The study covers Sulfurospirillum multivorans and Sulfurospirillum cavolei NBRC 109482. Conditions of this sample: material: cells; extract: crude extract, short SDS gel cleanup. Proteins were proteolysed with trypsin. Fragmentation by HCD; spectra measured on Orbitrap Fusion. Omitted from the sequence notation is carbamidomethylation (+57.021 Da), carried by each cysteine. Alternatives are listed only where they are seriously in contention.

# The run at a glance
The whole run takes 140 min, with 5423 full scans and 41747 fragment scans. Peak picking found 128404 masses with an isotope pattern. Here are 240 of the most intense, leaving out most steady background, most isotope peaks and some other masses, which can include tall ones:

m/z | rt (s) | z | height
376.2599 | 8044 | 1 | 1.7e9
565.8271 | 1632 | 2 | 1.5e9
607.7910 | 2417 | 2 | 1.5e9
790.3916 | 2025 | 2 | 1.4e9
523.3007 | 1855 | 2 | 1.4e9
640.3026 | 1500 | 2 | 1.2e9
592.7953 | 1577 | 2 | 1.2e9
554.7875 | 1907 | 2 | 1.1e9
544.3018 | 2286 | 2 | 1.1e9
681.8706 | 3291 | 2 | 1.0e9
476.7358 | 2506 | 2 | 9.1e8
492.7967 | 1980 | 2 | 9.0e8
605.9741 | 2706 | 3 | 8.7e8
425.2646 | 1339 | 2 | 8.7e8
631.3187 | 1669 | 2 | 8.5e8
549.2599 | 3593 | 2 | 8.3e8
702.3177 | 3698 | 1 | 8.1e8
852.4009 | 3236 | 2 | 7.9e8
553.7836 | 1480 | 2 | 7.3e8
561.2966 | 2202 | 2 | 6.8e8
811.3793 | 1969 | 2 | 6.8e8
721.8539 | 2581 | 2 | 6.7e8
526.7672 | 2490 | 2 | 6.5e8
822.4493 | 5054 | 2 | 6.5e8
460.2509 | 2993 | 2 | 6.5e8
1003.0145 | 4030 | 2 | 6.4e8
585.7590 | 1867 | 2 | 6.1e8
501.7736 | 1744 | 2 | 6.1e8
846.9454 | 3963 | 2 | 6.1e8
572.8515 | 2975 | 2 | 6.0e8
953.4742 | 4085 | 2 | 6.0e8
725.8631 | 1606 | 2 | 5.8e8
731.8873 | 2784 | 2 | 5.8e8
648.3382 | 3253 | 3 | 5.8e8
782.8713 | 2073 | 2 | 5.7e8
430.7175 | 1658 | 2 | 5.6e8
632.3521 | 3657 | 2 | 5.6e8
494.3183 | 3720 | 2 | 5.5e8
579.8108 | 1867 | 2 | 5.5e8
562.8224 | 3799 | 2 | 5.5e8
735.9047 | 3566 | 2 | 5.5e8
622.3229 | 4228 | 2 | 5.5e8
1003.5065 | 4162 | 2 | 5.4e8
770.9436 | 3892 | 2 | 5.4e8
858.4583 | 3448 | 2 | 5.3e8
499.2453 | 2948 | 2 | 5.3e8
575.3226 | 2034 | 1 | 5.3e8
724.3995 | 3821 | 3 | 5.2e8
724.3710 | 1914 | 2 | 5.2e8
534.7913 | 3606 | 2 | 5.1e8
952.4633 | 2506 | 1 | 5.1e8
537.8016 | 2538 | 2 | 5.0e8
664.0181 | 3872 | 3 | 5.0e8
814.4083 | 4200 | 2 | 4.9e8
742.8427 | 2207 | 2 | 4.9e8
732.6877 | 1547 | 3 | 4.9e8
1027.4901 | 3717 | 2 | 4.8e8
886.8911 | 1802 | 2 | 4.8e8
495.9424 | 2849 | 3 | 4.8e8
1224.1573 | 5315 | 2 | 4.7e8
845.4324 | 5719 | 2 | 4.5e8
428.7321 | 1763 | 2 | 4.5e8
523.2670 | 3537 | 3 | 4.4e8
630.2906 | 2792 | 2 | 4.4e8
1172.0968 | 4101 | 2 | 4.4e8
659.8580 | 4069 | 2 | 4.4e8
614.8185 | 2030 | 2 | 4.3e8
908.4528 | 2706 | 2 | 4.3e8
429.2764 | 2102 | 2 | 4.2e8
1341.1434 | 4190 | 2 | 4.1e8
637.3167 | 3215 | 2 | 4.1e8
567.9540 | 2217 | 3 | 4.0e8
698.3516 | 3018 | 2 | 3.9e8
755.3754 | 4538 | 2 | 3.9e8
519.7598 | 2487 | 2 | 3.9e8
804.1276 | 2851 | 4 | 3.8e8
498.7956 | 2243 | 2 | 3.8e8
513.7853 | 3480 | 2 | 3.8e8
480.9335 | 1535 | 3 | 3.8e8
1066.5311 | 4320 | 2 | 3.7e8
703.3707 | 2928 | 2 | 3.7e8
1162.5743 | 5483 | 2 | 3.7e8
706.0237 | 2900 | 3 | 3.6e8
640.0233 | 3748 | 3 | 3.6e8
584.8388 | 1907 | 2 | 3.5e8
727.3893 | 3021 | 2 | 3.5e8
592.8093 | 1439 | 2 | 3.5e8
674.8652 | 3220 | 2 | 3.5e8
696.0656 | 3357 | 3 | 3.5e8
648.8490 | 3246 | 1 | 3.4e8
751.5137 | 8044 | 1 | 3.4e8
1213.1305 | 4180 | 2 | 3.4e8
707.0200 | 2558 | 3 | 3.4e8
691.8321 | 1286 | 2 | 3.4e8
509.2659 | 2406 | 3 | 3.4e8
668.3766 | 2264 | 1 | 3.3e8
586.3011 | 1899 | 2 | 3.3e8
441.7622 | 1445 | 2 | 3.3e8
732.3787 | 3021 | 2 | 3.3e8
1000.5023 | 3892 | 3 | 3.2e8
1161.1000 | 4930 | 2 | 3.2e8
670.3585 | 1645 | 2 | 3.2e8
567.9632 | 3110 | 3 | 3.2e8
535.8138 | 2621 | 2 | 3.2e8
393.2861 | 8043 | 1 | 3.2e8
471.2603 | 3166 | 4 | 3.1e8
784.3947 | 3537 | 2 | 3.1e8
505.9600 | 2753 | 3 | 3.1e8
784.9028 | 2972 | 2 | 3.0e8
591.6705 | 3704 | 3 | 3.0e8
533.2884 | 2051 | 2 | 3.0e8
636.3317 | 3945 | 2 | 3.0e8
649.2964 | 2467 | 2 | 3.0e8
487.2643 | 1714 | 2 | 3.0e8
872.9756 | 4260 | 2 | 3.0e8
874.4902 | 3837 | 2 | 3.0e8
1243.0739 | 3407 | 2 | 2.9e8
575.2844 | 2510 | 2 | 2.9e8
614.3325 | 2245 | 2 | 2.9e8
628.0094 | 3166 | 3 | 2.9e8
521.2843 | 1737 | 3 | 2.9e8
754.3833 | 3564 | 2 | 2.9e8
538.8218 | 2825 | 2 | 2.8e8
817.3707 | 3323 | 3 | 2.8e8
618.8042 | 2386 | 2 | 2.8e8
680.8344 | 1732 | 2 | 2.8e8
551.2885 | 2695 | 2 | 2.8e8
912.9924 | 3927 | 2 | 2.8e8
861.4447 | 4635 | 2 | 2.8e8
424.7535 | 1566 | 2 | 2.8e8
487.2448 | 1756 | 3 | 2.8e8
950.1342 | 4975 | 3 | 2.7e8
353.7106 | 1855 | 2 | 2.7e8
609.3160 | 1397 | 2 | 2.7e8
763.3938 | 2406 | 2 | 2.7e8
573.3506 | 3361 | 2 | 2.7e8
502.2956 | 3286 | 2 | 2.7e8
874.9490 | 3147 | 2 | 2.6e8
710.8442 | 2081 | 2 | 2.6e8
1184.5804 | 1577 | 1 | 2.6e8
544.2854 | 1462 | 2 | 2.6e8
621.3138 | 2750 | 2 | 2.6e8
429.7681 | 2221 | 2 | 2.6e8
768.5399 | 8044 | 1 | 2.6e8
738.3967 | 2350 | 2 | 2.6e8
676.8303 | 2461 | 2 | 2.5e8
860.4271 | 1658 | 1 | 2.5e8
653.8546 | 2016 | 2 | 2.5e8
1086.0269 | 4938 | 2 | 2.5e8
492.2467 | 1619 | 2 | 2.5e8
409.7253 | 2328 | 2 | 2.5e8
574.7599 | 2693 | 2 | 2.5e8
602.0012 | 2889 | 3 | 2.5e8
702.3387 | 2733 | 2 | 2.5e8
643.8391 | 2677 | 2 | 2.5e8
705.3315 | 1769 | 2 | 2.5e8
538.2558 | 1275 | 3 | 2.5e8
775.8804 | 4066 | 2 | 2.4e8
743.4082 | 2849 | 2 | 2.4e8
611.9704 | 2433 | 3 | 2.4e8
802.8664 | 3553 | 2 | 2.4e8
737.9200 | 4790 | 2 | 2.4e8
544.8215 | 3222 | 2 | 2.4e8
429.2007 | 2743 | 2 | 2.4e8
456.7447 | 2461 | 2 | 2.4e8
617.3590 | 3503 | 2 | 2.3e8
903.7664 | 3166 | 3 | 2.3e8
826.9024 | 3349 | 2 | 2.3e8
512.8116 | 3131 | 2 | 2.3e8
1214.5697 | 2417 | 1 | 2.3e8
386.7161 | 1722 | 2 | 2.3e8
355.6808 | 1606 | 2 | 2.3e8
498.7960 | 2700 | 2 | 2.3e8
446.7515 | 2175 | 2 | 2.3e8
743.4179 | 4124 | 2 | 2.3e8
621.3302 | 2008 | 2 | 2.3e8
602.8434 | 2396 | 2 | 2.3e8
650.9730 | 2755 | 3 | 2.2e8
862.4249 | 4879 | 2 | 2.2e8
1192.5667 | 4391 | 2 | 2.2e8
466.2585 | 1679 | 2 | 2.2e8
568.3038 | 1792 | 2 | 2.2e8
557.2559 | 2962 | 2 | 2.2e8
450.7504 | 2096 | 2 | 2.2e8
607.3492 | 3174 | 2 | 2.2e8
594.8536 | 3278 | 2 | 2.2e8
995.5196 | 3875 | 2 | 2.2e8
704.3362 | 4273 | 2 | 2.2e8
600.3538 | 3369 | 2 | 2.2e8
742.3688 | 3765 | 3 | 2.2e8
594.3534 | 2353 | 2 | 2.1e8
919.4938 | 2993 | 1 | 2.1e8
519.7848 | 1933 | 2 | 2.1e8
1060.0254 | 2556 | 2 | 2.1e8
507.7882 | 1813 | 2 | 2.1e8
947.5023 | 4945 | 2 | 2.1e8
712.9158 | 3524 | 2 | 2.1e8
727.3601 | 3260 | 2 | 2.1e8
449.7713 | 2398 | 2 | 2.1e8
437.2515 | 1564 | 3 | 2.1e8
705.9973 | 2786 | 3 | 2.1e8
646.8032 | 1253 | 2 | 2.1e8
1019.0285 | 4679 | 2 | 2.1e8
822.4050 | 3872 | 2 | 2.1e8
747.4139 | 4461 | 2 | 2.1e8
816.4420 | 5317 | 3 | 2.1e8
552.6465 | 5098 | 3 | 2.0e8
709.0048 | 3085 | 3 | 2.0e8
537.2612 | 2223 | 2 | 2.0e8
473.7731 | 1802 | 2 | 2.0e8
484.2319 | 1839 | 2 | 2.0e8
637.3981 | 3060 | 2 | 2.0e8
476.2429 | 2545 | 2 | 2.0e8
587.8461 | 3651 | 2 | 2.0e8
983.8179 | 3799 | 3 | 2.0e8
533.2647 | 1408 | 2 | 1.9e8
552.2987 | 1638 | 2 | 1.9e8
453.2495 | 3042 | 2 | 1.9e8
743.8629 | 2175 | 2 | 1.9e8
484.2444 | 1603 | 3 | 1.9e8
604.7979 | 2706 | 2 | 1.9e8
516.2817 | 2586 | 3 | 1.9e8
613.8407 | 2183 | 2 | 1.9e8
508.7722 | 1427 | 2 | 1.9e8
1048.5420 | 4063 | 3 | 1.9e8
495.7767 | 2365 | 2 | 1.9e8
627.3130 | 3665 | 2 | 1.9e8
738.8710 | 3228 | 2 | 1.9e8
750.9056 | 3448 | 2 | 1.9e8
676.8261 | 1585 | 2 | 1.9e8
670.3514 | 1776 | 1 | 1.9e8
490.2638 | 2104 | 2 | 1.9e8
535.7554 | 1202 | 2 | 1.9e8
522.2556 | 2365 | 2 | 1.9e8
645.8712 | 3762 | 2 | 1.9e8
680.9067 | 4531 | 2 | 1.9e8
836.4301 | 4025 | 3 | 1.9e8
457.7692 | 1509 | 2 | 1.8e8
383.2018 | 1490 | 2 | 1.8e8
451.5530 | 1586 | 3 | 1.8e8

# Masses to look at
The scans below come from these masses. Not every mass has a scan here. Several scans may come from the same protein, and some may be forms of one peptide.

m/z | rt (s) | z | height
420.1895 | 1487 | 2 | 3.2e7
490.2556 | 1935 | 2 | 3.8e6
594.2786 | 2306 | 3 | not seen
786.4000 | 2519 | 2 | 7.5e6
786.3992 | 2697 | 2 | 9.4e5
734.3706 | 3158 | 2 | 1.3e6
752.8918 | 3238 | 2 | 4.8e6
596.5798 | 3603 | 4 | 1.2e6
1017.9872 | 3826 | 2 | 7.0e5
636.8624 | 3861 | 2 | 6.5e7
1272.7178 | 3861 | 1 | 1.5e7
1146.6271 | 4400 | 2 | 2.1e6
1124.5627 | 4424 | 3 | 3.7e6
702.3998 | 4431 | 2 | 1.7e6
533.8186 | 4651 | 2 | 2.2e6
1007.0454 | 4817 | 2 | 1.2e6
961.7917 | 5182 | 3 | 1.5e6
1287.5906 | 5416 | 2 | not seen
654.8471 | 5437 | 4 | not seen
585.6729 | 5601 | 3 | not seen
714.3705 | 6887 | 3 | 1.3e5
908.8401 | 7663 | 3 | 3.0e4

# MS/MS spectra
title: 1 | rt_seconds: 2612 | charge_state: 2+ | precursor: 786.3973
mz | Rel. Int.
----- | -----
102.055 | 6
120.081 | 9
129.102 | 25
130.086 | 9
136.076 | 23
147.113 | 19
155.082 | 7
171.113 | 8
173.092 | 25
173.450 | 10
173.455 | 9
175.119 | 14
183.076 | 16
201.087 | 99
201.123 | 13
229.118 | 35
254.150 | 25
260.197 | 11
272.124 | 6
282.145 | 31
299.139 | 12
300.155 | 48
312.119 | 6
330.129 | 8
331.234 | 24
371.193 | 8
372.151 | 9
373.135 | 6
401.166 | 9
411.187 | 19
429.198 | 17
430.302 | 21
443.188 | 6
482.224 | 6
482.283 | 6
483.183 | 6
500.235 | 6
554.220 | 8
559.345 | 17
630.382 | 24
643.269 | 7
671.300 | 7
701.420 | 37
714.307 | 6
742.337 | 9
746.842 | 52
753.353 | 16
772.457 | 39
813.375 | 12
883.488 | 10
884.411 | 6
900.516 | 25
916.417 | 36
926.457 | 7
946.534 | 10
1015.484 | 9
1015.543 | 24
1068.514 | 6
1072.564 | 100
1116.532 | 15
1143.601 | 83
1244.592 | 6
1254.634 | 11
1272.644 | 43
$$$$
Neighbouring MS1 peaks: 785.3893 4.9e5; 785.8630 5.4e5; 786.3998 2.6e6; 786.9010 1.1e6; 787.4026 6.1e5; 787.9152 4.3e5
Best match: EAVEAGDQAAAEVALK (almost certain, 99%)
Source protein: Small ribosomal subunit protein bS20 (rpsT, A0AA86E156)
Peak labels:
a1 102.055
y1-H2O 129.102
y1-NH3 130.086
y1 147.113
int AV 171.113
a2 173.092
b2-H2O 183.076
b2 201.087
int VE-CO 201.123
int VE 229.118
y2 260.197
int AAE 272.124
b3-H2O 282.145
b3 300.155
y3 331.234
int AVEA 371.193
int AGDQ 372.151
int EAGD 373.135
b4-H2O 411.187
b4 429.198
y4 430.302
b5-H2O 482.224
b5 500.235
y5 559.345
y6 630.382
y7 701.420
y8 772.457
y9-NH3 883.488
y9 900.516
y10 1015.543
y11 1072.564
y12 1143.601
y13-H2O 1254.634
y13 1272.644

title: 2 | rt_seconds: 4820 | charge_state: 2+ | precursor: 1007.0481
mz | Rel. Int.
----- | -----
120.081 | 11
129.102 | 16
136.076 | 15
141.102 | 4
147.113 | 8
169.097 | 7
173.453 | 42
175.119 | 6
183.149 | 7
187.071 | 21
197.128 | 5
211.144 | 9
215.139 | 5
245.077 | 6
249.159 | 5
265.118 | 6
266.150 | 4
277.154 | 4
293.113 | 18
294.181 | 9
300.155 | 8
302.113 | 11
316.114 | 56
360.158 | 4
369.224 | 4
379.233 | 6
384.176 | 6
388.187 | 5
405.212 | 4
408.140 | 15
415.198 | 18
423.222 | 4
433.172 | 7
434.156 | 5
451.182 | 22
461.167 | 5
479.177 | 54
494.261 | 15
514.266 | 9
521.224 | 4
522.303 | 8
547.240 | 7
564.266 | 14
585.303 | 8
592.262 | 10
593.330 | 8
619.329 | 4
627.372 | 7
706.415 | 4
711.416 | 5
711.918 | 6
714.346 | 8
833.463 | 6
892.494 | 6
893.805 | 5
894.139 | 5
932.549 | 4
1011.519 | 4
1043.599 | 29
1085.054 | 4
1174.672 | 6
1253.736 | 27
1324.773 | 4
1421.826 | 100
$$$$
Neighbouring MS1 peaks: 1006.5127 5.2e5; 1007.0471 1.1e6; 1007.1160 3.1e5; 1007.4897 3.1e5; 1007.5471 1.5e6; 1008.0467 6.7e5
Best match: ADEYIPAPLPLTIELETK (almost certain, 99%)
Source protein: Fic family protein (SMUL_2825, A0AA86DZ72)
Peak labels:
y1-H2O 129.102
Imm-Y 136.076
int PA-CO 141.102
y1 147.113
int PA 169.097
int IP-CO 183.149
b2 187.071
int LT-H2O 197.128
int IP 211.144
int LT 215.139
int DE 245.077
int YI-CO 249.159
int EY-CO 265.118
int PAP 266.150
int YI 277.154
int EY 293.113
b3 316.114
int IPAP 379.233
int DEY 408.140
a4 451.182
b4-H2O 461.167
b4 479.177
int DEYI 521.224
y9++ 522.303
a5 564.266
b5 592.262
y5 619.329
y11++ 627.372
y13++ 711.416
y13++ M+1 711.918
y7 833.463
y9 1043.599
y11 1253.736
y12 1324.773
y13 1421.826

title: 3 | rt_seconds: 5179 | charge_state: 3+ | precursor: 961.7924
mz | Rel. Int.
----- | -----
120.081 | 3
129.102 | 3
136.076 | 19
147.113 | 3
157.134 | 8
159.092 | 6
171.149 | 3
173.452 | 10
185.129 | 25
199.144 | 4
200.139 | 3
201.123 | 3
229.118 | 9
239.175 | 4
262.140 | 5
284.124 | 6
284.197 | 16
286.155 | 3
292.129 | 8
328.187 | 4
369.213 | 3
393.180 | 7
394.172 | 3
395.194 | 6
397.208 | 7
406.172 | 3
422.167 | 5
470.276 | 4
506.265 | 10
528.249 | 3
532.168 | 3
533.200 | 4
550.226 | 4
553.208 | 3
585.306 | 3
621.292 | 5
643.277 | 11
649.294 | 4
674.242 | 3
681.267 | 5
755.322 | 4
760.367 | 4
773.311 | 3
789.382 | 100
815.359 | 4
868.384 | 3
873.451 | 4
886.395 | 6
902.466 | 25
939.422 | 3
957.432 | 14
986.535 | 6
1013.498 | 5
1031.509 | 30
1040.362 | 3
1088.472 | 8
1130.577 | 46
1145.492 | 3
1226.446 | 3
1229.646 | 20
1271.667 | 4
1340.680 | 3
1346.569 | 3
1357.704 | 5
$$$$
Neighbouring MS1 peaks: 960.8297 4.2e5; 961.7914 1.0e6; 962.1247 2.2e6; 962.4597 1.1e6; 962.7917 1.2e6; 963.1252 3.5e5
Best match: ESFLNALKTCAHWMYEWGEGNVIK (about even, 50%); else anything else (about even, 50%)
Source protein: a variant or close relative of Two-component regulator (SMUL_2572, A0AA86AQH7), if the peptide is right
Peak labels:
Imm-F 120.081
y1-H2O 129.102
Imm-Y 136.076
y1 147.113
Imm-W 159.092
y8 902.466
b9-H2O 986.535
y9-H2O 1013.498
y9 1031.509

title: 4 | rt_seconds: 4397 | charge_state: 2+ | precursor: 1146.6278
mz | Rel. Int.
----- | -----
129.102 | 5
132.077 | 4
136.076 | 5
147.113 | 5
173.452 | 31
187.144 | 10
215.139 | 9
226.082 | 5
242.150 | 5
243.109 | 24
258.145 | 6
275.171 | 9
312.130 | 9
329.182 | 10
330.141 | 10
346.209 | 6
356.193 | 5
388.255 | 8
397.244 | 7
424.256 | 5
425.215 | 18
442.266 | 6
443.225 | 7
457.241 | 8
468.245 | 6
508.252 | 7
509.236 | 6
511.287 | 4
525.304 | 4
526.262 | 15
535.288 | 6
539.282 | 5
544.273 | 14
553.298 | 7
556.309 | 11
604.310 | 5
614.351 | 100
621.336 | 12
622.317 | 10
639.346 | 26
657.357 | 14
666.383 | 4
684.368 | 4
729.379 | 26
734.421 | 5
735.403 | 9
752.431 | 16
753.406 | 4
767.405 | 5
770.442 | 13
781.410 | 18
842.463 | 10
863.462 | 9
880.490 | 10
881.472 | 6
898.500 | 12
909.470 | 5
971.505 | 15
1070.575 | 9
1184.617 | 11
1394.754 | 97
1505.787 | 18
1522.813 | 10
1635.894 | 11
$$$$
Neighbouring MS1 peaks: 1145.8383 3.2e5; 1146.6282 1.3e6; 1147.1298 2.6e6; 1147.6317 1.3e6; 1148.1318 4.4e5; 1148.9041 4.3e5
Best match: unidentified

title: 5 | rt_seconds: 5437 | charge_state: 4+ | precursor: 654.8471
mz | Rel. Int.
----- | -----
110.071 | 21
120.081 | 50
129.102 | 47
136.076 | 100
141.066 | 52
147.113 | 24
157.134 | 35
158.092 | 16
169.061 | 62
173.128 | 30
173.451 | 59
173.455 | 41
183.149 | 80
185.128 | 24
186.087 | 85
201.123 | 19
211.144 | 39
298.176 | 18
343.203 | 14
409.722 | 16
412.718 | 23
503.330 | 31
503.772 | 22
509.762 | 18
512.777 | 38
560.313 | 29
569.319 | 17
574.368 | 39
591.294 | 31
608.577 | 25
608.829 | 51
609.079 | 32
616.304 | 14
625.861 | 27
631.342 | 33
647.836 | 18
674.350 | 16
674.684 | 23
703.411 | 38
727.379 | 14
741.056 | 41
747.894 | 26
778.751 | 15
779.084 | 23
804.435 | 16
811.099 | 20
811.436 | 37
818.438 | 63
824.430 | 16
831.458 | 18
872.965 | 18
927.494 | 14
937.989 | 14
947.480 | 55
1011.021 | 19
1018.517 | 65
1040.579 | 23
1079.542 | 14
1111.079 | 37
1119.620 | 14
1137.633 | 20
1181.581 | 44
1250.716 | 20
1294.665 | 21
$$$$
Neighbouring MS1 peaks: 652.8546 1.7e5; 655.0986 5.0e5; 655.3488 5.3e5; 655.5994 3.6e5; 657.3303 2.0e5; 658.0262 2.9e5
Best match: ANPLSLFEHLSILYAEDEASLRK (almost certain, 99%)
Source protein: Two-component regulator (SMUL_2572, A0AA86AQH7)
Peak labels:
Imm-H 110.071
Imm-F 120.081
y1-H2O 129.102
Imm-Y 136.076
y1 147.113
a2 158.092
b2-NH3 169.061
int LS-CO 173.128
int PL-CO 183.149
b2 186.087
int LS 201.123
int PL 211.144
int PLS 298.176
y6-H2O++ 343.203
y7++ 409.722
y4 503.330
y9++ 509.762
y5 574.368
y10++ 591.294
y21++++ 608.577
y21++++ M+1 608.829
y21++++ M+2 609.079
y11++ 647.836
y17+++ 674.350
y17+++ M+1 674.684
y6 703.411
y19+++ 741.056
y13++ 747.894
y20+++ 778.751
y20+++ M+1 779.084
y14++ 804.435
y21+++ 811.099
y21+++ M+1 811.436
y7 818.438
y15++ 872.965
y8 947.480
y17++ 1011.021
y9 1018.517
y19++ 1111.079
y10 1181.581
y11 1294.665

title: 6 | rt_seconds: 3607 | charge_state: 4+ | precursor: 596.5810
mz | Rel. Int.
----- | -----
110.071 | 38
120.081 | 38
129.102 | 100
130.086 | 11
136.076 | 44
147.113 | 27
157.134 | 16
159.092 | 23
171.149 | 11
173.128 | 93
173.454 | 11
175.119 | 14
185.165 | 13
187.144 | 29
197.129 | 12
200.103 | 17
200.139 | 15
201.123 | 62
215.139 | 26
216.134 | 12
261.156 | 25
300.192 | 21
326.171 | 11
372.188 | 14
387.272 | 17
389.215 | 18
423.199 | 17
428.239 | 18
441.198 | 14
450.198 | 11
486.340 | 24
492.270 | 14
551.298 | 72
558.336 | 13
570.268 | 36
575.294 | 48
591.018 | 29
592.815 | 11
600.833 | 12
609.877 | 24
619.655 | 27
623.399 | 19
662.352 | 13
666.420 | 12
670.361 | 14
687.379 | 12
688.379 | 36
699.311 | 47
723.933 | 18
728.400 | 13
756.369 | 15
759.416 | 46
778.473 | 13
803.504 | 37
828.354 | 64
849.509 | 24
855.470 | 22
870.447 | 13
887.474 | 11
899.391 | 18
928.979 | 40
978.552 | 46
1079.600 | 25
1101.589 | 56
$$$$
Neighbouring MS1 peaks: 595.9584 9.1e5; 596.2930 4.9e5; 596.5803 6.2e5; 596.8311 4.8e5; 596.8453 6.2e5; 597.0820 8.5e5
Best match: TVVVKPYATSHVPSYMHVIVR (almost certain, 99%)
Source protein: Rod shape-determining protein MreC (mreC, A0AA86AL95)
Peak labels:
Imm-H 110.071
Imm-Y 136.076
a2 173.128
y1 175.119
b2 201.123
b3 300.192
y3 387.272
y4 486.340
y9++ 551.298
y10++ 600.833
y16+++ 619.655
y5 623.399
y17+++ 662.352
y19+++ 728.400
y16++ 928.979
y9 1101.589

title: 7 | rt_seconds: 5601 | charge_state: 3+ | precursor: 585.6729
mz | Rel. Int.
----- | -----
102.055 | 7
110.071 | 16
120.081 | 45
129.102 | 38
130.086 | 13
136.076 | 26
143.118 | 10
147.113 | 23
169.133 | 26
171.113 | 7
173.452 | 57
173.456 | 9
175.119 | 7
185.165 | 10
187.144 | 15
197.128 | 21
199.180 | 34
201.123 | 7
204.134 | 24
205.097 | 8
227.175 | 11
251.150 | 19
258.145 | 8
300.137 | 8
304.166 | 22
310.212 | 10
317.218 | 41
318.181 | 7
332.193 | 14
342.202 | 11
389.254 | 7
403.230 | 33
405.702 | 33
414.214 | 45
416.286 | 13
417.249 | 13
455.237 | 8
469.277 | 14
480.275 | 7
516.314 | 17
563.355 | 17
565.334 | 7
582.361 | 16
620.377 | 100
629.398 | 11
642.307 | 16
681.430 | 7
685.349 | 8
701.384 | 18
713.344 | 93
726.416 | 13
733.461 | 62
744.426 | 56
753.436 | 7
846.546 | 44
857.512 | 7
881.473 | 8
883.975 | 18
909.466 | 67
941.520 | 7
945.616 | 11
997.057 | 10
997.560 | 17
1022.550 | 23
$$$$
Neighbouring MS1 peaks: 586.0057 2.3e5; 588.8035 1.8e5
Best match: LHYPMAPVILGFVLGK (almost certain, 99%)
Source protein: Tricarboxylate transport membrane protein TctA (SMUL_2354, A0AA86AQ29)
Peak labels:
Imm-H 110.071
Imm-F 120.081
y1-H2O 129.102
y1-NH3 130.086
Imm-Y 136.076
int LG-CO 143.118
y1 147.113
int PV-CO 169.133
int LG 171.113
int PV 197.128
int IL-CO 199.180
y2 204.134
int GF 205.097
int IL 227.175
b2 251.150
int PMA 300.137
int GFV 304.166
int PVI 310.212
y3 317.218
int LGF 318.181
b7++ 405.702
b3 414.214
y4 416.286
int LGFV 417.249
b8++ 455.237
y5 563.355
y6 620.377
b5 642.307
a6 685.349
b6 713.344
y7 733.461
y14-NH3++ 744.426
y8 846.546
a8 881.473
b8 909.466
y9 945.616
b9 1022.550

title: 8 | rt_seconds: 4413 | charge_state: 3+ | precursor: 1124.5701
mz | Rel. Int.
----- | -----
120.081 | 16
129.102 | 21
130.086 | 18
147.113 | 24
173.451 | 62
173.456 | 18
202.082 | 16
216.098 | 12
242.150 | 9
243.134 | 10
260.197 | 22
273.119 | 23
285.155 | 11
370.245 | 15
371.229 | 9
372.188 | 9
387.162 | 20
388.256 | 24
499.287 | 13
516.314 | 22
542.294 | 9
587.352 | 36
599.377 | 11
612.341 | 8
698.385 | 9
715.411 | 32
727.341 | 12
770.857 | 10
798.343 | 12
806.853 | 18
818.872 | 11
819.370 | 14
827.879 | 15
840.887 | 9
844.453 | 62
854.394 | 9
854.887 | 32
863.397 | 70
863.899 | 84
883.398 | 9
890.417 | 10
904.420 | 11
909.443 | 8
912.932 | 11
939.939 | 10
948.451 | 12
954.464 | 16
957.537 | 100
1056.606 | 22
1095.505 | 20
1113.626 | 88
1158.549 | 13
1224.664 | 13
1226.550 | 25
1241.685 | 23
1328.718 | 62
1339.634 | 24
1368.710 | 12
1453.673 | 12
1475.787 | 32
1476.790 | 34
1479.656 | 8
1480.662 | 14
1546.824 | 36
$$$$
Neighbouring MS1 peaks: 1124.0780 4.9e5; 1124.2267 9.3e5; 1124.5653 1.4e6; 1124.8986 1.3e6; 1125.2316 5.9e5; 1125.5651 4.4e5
Best match: no reliable match

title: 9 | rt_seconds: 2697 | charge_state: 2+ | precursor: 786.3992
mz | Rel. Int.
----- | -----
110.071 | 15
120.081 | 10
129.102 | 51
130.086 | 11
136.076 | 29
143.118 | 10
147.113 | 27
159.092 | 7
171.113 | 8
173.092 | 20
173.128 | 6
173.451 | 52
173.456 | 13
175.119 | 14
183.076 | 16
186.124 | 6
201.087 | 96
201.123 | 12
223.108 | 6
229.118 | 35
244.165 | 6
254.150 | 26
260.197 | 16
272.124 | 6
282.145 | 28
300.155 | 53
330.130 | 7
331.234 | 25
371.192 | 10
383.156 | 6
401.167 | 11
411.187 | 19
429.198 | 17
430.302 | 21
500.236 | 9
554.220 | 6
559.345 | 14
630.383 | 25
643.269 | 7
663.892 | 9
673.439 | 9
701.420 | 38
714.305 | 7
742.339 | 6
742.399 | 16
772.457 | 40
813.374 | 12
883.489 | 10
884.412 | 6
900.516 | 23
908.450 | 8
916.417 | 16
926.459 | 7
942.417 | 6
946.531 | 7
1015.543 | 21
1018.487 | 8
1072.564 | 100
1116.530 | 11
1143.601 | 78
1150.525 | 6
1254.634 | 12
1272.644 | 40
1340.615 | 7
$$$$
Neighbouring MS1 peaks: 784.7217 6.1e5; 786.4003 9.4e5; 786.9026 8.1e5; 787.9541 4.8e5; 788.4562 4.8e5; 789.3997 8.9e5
Same precursor as scan 1. Shared peaks include scan 1's y6, y7, y8, y9, y10, y11, y12 and y13.
Best match: EAVEAGDQAAAEVALK (almost certain, 99%)
Source protein: Small ribosomal subunit protein bS20 (rpsT, A0AA86E156)
Peak labels:
y1-H2O 129.102
y1-NH3 130.086
int AV-CO 143.118
y1 147.113
int AV 171.113
a2 173.092
b2-H2O 183.076
b2 201.087
int VE-CO 201.123
int VE 229.118
y2 260.197
int AAE 272.124
b3-H2O 282.145
b3 300.155
y3 331.234
int AVEA 371.192
b4-H2O 411.187
b4 429.198
y4 430.302
b5 500.236
y5 559.345
y6 630.383
y7 701.420
y8 772.457
y9-NH3 883.489
y9 900.516
b10 942.417
y10 1015.543
y11 1072.564
y12 1143.601
y13-H2O 1254.634
y13 1272.644

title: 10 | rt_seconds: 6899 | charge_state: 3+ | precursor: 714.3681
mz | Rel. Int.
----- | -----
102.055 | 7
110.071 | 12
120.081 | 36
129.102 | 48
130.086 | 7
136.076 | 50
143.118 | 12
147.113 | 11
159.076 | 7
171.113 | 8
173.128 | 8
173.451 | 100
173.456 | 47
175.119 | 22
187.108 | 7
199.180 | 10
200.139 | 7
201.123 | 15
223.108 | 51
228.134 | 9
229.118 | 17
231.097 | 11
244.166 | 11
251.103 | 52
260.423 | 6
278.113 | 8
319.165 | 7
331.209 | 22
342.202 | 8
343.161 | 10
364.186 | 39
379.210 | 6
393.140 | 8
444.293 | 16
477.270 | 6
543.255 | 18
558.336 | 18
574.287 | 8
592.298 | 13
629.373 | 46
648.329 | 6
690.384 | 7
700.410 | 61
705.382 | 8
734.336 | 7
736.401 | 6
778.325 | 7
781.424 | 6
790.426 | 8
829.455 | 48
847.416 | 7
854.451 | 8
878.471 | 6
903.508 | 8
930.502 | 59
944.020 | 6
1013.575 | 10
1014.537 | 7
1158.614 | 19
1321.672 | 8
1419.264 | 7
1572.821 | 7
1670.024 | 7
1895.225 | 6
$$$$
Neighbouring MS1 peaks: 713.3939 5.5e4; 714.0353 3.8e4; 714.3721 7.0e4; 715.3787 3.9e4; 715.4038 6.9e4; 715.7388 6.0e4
Best match: none found
Part of the spectrum fits: SYLIDLNYDITEAANIGVR (3+, m/z 714.04): y1 175.119, b2 251.103, y3 331.209, b3 364.186, y4 444.293, b4 477.270, y5 558.336, b5 592.298, y6 629.373, y7 700.410, b6 705.382, y8 829.455, y9 930.502, y11 1158.614, y12 1321.672

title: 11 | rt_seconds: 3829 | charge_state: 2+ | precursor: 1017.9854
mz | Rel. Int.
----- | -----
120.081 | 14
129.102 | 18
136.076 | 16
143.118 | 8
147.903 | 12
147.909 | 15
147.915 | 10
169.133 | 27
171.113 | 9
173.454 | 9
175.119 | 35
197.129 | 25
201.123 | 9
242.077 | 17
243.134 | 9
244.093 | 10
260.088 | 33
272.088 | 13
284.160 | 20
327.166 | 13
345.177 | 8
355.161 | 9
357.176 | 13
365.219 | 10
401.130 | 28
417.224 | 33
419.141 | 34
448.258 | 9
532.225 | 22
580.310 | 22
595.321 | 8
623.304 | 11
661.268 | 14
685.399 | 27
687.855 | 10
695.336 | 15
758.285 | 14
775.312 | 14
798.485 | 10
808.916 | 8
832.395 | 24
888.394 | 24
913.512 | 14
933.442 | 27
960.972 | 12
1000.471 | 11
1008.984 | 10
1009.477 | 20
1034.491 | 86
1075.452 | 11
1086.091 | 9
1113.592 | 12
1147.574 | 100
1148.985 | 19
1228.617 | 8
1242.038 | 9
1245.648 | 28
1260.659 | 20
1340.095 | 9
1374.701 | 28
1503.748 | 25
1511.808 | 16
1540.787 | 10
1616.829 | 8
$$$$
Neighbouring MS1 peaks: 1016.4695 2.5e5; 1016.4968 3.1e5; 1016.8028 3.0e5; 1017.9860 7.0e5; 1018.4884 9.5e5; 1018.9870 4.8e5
Best match: DSSEIENIITTHDELYR (almost certain, 99%)
Source protein: Fic family protein (SMUL_2825, A0AA86DZ72)
Peak labels:
Imm-Y 136.076
y1 175.119
int EI 243.134
int EN 244.093
b3-H2O 272.088
int IEN 357.176
b4-H2O 401.130
b4 419.141
b5 532.225
y4 580.310
b6 661.268
y11++ 687.855
y5 695.336
b7-NH3 758.285
b7 775.312
y13++ 808.916
y6 832.395
b8 888.394
y7 933.442
precursor-H2O++ 1008.984
precursor-NH3++ 1009.477
y8 1034.491
y9 1147.574
y10 1260.659
y11 1374.701
y12 1503.748
y13 1616.829

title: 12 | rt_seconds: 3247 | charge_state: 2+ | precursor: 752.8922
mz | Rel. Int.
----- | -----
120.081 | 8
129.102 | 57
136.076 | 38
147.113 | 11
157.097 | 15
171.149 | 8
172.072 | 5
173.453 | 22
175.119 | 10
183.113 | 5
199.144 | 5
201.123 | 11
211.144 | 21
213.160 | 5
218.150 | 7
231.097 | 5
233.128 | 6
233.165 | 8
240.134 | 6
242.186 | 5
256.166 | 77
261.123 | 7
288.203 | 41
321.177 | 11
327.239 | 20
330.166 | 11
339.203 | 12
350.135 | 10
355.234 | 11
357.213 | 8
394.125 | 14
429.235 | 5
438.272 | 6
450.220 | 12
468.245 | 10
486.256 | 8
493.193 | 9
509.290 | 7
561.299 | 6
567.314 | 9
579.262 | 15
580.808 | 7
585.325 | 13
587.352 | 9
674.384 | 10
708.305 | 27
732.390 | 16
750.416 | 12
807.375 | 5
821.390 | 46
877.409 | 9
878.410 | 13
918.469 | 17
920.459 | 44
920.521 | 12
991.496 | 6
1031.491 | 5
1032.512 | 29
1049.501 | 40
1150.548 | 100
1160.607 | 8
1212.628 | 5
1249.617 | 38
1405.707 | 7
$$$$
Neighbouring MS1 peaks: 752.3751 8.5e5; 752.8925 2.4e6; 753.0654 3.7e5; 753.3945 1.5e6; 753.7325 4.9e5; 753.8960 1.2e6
Best match: VGVVTEVIEEESSK (almost certain, 99%)
Source protein: Rod shape-determining protein MreC (mreC, A0AA86AL95)
Peak labels:
a2 129.102
y1 147.113
b2 157.097
int VV-CO 171.149
int VT-H2O 183.113
int VV 199.144
int VT 201.123
int VI 213.160
int TE 231.097
b3 256.166
y3 321.177
a4 327.239
int VTE 330.166
b4 355.234
int GVVT 357.213
int VVTE 429.235
b5-H2O 438.272
y4 450.220
b6-H2O 567.314
y5 579.262
b6 585.325
y6 708.305
y7 821.390
y8 920.459
y9-H2O 1031.491
y9 1049.501
y10 1150.548
y11 1249.617
y13 1405.707
Probably mixed in: IFKKEENGVYEGIYGVNVAK (3+, m/z 753.07): y2 218.150, y6 587.352, y7 750.416, y9 920.521, y11 1212.628

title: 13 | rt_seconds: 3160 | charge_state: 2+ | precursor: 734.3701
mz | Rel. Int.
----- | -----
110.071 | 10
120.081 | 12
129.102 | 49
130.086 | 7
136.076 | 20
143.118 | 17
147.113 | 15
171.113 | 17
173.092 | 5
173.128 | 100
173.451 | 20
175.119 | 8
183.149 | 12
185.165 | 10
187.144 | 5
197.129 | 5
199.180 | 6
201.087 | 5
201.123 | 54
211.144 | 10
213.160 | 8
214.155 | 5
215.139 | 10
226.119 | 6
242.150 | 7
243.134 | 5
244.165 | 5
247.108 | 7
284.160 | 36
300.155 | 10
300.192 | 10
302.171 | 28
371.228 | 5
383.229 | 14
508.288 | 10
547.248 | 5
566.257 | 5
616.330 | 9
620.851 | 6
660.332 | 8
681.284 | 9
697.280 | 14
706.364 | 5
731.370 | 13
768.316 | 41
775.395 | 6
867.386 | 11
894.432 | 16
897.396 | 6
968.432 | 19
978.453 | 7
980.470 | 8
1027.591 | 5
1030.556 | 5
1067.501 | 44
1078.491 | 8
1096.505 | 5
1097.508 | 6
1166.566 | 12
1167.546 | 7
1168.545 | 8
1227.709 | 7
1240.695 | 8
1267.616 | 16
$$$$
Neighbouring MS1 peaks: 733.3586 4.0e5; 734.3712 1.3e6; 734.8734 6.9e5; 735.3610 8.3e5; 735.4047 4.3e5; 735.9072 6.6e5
Best match: SITVSDEDLHAPLA (almost certain, 99%)
Source protein: Hemerythrin-like iron-binding protein (SMUL_2621, A0AA86AQ69)
Peak labels:
Imm-H 110.071
a2 173.128
int PL-CO 183.149
int IT-CO 187.144
int IT-H2O 197.129
b2 201.123
int PL 211.144
int IT 215.139
b3-H2O 284.160
y3 300.192
b3 302.171
y4 371.228
b4-H2O 383.229
y5 508.288
y9 980.470
y10 1067.501
b10 1097.508
y11 1166.566
b11 1168.545
y12 1267.616

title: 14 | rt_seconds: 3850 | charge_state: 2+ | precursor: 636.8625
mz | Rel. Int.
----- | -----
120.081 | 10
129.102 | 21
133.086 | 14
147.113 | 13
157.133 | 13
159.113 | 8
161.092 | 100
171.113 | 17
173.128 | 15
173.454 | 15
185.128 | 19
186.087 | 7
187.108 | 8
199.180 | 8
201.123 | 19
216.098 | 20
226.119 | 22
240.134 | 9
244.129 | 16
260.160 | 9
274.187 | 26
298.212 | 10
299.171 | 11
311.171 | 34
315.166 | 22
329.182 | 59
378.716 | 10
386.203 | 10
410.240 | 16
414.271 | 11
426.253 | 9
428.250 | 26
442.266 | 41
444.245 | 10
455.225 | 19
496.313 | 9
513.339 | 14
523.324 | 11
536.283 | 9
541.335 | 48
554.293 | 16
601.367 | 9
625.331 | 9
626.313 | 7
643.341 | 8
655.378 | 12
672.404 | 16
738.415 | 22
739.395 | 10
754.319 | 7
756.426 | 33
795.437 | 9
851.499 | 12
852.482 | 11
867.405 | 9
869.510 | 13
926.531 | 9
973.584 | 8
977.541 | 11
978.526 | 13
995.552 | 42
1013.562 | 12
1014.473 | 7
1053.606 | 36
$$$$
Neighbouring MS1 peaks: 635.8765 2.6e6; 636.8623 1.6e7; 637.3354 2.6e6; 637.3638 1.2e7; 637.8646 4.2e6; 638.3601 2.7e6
Best match: LSQLVNTLGSVAA (almost certain, 99%)
Source protein: Small ribosomal subunit protein bS20 (rpsT, A0AA86E156)
Peak labels:
int SV-CO 159.113
y2 161.092
int LG 171.113
a2 173.128
int SV 187.108
b2 201.123
int SQ 216.098
int GSV-H2O 226.119
int GSV 244.129
y3 260.160
b3-H2O 311.171
int VNT 315.166
b3 329.182
y5-H2O 386.203
a4 414.271
int SQLV 428.250
b4 442.266
a5 513.339
b5-H2O 523.324
b5 541.335
b6 655.378
b7-H2O 738.415
b7-NH3 739.395
b7 756.426
b8-H2O 851.499
b8-NH3 852.482
b8 869.510
b9 926.531
b10-H2O 995.552
b10 1013.562

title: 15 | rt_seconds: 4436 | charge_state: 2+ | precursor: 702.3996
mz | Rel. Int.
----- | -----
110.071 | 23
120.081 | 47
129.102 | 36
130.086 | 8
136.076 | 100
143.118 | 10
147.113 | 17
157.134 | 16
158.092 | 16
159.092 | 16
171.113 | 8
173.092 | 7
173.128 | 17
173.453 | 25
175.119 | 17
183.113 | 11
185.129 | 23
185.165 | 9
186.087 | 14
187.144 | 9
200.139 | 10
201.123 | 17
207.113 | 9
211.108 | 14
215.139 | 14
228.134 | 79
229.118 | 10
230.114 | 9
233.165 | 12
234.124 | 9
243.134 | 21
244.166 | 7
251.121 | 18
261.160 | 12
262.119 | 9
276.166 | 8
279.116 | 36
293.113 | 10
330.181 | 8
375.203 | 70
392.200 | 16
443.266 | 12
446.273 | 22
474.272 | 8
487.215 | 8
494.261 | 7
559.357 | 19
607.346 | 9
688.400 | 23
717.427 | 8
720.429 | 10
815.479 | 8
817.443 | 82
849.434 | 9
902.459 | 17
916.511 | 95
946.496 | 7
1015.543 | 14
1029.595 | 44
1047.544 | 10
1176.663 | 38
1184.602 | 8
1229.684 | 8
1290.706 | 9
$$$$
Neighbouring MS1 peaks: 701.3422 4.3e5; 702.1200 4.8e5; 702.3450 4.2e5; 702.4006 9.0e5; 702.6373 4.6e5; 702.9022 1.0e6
Best match: INFLVEELGITR (almost certain, 99%)
Source protein: Fic family protein (SMUL_2825, A0AA86DZ72)
Peak labels:
Imm-F 120.081
int LG-CO 143.118
y1-NH3 158.092
int LG 171.113
y1 175.119
int IT-CO 187.144
a2 200.139
int VE-CO 201.123
b2-NH3 211.108
int IT 215.139
b2 228.134
int VE 229.118
int FL-CO 233.165
int NF-CO 234.124
int EL 243.134
int FL 261.160
int NF 262.119
y2 276.166
b3 375.203
y4 446.273
int NFLV 474.272
y5 559.357
y6 688.400
y7 817.443
y8 916.511
b9 1015.543
y9 1029.595
y10 1176.663
b11 1229.684
y11 1290.706
Probably mixed in: GAGSGFTGGALPANGGIILAFEK (3+, m/z 702.37): y1 147.113, b3 186.087, y4 494.261, y5 607.346, y6 720.429

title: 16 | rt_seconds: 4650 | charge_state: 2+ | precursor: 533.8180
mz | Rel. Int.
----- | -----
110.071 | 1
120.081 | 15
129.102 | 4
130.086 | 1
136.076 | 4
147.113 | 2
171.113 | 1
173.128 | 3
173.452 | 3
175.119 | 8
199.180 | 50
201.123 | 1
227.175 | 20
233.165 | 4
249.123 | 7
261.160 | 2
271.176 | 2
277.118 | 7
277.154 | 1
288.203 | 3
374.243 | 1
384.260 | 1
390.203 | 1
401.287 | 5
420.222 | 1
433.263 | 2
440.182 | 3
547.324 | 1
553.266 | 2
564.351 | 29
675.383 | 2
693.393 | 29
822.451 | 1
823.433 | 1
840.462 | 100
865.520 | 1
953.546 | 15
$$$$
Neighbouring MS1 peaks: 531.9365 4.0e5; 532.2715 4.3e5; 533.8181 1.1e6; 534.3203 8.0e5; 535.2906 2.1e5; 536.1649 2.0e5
Best match: LLFEYLLR (almost certain, 99%)
Source protein: Two-component regulator (SMUL_2572, A0AA86AQH7)
Peak labels:
Imm-F 120.081
Imm-Y 136.076
y1 175.119
a2 199.180
b2 227.175
int LF-CO 233.165
int FE-CO 249.123
int LF 261.160
y2-NH3 271.176
int FE 277.118
int YL 277.154
y2 288.203
b3 374.243
y3-NH3 384.260
int LFE 390.203
y3 401.287
int FEY 440.182
y4-NH3 547.324
int LFEY 553.266
y4 564.351
y5-H2O 675.383
y5 693.393
y6-H2O 822.451
y6-NH3 823.433
y6 840.462
y7 953.546

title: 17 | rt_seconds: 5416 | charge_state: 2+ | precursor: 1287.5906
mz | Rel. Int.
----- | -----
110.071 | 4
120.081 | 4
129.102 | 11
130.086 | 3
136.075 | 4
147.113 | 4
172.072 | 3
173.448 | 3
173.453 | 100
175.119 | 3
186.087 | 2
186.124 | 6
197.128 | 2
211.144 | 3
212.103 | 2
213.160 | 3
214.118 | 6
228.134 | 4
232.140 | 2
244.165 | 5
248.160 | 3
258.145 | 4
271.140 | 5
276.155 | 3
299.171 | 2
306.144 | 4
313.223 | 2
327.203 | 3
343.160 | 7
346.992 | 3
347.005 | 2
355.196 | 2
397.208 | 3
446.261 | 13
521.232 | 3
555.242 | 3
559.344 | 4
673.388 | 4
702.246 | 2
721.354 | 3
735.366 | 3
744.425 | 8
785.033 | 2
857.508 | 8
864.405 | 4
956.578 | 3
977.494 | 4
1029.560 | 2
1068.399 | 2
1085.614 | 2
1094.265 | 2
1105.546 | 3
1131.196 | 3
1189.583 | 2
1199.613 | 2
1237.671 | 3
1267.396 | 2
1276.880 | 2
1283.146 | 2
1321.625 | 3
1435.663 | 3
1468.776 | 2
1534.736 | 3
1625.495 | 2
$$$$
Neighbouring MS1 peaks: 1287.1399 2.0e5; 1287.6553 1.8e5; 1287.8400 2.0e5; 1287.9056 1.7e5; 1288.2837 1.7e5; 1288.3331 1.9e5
Best match: none found

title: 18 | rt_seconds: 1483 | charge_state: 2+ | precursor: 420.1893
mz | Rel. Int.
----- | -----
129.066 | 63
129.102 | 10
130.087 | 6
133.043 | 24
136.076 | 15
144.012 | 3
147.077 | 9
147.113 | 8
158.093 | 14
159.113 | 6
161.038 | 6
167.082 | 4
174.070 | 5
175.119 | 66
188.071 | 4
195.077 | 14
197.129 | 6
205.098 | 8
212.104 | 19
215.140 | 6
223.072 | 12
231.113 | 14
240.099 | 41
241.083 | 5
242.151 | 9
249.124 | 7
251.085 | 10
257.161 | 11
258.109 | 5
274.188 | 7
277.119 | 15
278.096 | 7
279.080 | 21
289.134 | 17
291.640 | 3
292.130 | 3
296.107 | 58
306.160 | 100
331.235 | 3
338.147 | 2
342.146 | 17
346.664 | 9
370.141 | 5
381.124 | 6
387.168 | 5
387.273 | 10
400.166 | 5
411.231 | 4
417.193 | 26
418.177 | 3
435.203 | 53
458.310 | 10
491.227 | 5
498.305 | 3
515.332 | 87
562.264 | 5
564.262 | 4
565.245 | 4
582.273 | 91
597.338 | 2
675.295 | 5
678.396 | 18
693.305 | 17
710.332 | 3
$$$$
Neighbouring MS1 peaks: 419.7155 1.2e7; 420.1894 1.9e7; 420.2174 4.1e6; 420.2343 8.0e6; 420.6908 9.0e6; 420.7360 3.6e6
Best match: no reliable match
Part of the spectrum fits: CYGAIVR (2+, m/z 419.72): y1 175.119, y2 274.188, b3 381.124, y3 387.273, y4 458.310, y5 515.332, b5 565.245, y6 678.396

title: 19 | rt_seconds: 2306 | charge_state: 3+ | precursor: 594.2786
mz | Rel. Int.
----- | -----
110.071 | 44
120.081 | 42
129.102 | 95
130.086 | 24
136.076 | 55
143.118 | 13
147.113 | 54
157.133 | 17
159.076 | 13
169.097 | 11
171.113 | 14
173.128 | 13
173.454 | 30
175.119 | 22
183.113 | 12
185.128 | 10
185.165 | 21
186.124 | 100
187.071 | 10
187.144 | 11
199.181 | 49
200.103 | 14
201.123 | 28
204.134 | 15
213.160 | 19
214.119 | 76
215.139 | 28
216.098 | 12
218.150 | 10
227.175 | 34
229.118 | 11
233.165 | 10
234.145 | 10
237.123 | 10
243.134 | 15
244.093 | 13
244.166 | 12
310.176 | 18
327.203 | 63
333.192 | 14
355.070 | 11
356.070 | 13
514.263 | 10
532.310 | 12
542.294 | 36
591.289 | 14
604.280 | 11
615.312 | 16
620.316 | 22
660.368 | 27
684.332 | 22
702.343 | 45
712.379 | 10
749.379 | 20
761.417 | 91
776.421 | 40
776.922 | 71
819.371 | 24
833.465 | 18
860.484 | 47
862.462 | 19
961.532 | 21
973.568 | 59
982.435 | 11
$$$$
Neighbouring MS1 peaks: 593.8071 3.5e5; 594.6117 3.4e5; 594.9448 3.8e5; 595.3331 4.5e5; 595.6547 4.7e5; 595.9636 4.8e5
Best match: IREDTSPYNTYMYK (almost certain, 99%)
Source protein: Endolytic murein transglycosylase (mltG, A0AA86E2F5)
Peak labels:
y1-H2O 129.102
y1-NH3 130.086
Imm-Y 136.076
y1 147.113
y2 310.176
b4 514.263
y4 604.280
b5 615.312
b6-H2O 684.332
b6 702.343
y6 819.371
y7 982.435

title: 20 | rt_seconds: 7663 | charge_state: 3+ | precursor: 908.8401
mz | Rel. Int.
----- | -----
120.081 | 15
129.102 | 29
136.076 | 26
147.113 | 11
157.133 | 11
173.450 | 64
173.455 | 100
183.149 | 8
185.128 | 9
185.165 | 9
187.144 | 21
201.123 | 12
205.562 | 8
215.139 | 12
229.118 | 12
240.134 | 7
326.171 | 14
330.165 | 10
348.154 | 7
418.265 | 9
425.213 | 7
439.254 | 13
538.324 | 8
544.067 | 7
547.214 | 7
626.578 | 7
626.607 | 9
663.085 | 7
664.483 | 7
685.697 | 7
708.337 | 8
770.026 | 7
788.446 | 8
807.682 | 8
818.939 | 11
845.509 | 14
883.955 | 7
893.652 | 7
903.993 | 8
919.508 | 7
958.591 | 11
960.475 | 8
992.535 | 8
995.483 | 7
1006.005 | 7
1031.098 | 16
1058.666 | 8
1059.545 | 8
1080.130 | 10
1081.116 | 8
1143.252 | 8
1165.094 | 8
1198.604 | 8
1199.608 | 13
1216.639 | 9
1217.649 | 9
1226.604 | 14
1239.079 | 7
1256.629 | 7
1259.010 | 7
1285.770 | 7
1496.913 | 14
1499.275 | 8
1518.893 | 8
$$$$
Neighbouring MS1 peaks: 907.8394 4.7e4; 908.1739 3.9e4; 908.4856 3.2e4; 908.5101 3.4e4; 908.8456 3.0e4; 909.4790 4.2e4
Best match: unknown

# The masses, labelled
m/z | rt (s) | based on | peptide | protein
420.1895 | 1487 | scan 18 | no label | -
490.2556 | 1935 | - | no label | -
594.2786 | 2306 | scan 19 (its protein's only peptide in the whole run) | IREDTSPYNTYMYK | mltG (rests on one peptide)
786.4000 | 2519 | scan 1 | EAVEAGDQAAAEVALK | rpsT
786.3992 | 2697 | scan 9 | EAVEAGDQAAAEVALK | rpsT
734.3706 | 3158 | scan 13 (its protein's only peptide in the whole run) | SITVSDEDLHAPLA | Hemerythrin-like iron-binding protein (A0AA86AQ69) (rests on one peptide)
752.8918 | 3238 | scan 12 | VGVVTEVIEEESSK | mreC
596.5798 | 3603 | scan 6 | TVVVKPYATSHVPSYMHVIVR | mreC
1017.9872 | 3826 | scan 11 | DSSEIENIITTHDELYR | Fic family protein (A0AA86DZ72)
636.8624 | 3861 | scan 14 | LSQLVNTLGSVAA | rpsT
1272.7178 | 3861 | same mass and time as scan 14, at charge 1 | LSQLVNTLGSVAA | rpsT
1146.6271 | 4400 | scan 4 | no label | -
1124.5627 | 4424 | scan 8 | no label | -
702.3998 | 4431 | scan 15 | INFLVEELGITR | Fic family protein (A0AA86DZ72)
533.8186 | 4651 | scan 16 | LLFEYLLR | Two-component regulator (A0AA86AQH7)
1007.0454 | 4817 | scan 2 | ADEYIPAPLPLTIELETK | Fic family protein (A0AA86DZ72)
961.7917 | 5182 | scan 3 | ESFLNALKTCAHWMYEWGEGNVIK (uncertain) | a variant or close relative of Two-component regulator (A0AA86AQH7), if the peptide is right
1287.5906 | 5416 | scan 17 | no label | -
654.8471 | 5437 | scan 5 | ANPLSLFEHLSILYAEDEASLRK | Two-component regulator (A0AA86AQH7)
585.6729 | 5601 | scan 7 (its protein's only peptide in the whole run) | LHYPMAPVILGFVLGK | Tricarboxylate transport membrane protein TctA (A0AA86AQ29) (rests on one peptide)
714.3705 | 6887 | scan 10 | no label | -
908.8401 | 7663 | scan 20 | no label | -

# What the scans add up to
- Scans 1, 9 and 14: 2 peptides of Small ribosomal subunit protein bS20 (rpsT, A0AA86E156). These scans cover residues 37-52 and 79-91 of its 91 residues.
- Scans 2, 11 and 15: 3 peptides of Fic family protein (SMUL_2825, A0AA86DZ72). These scans cover residues 2-19, 59-75 and 307-318 of its 359 residues.
- Scans 5 and 16: 2 peptides of Two-component regulator (SMUL_2572, A0AA86AQH7). These scans cover residues 2-24 and 168-175 of its 230 residues. Scan 3 may belong here too.
- Scans 6 and 12: 2 peptides of Rod shape-determining protein MreC (mreC, A0AA86AL95). These scans cover residues 213-247 of its 248 residues.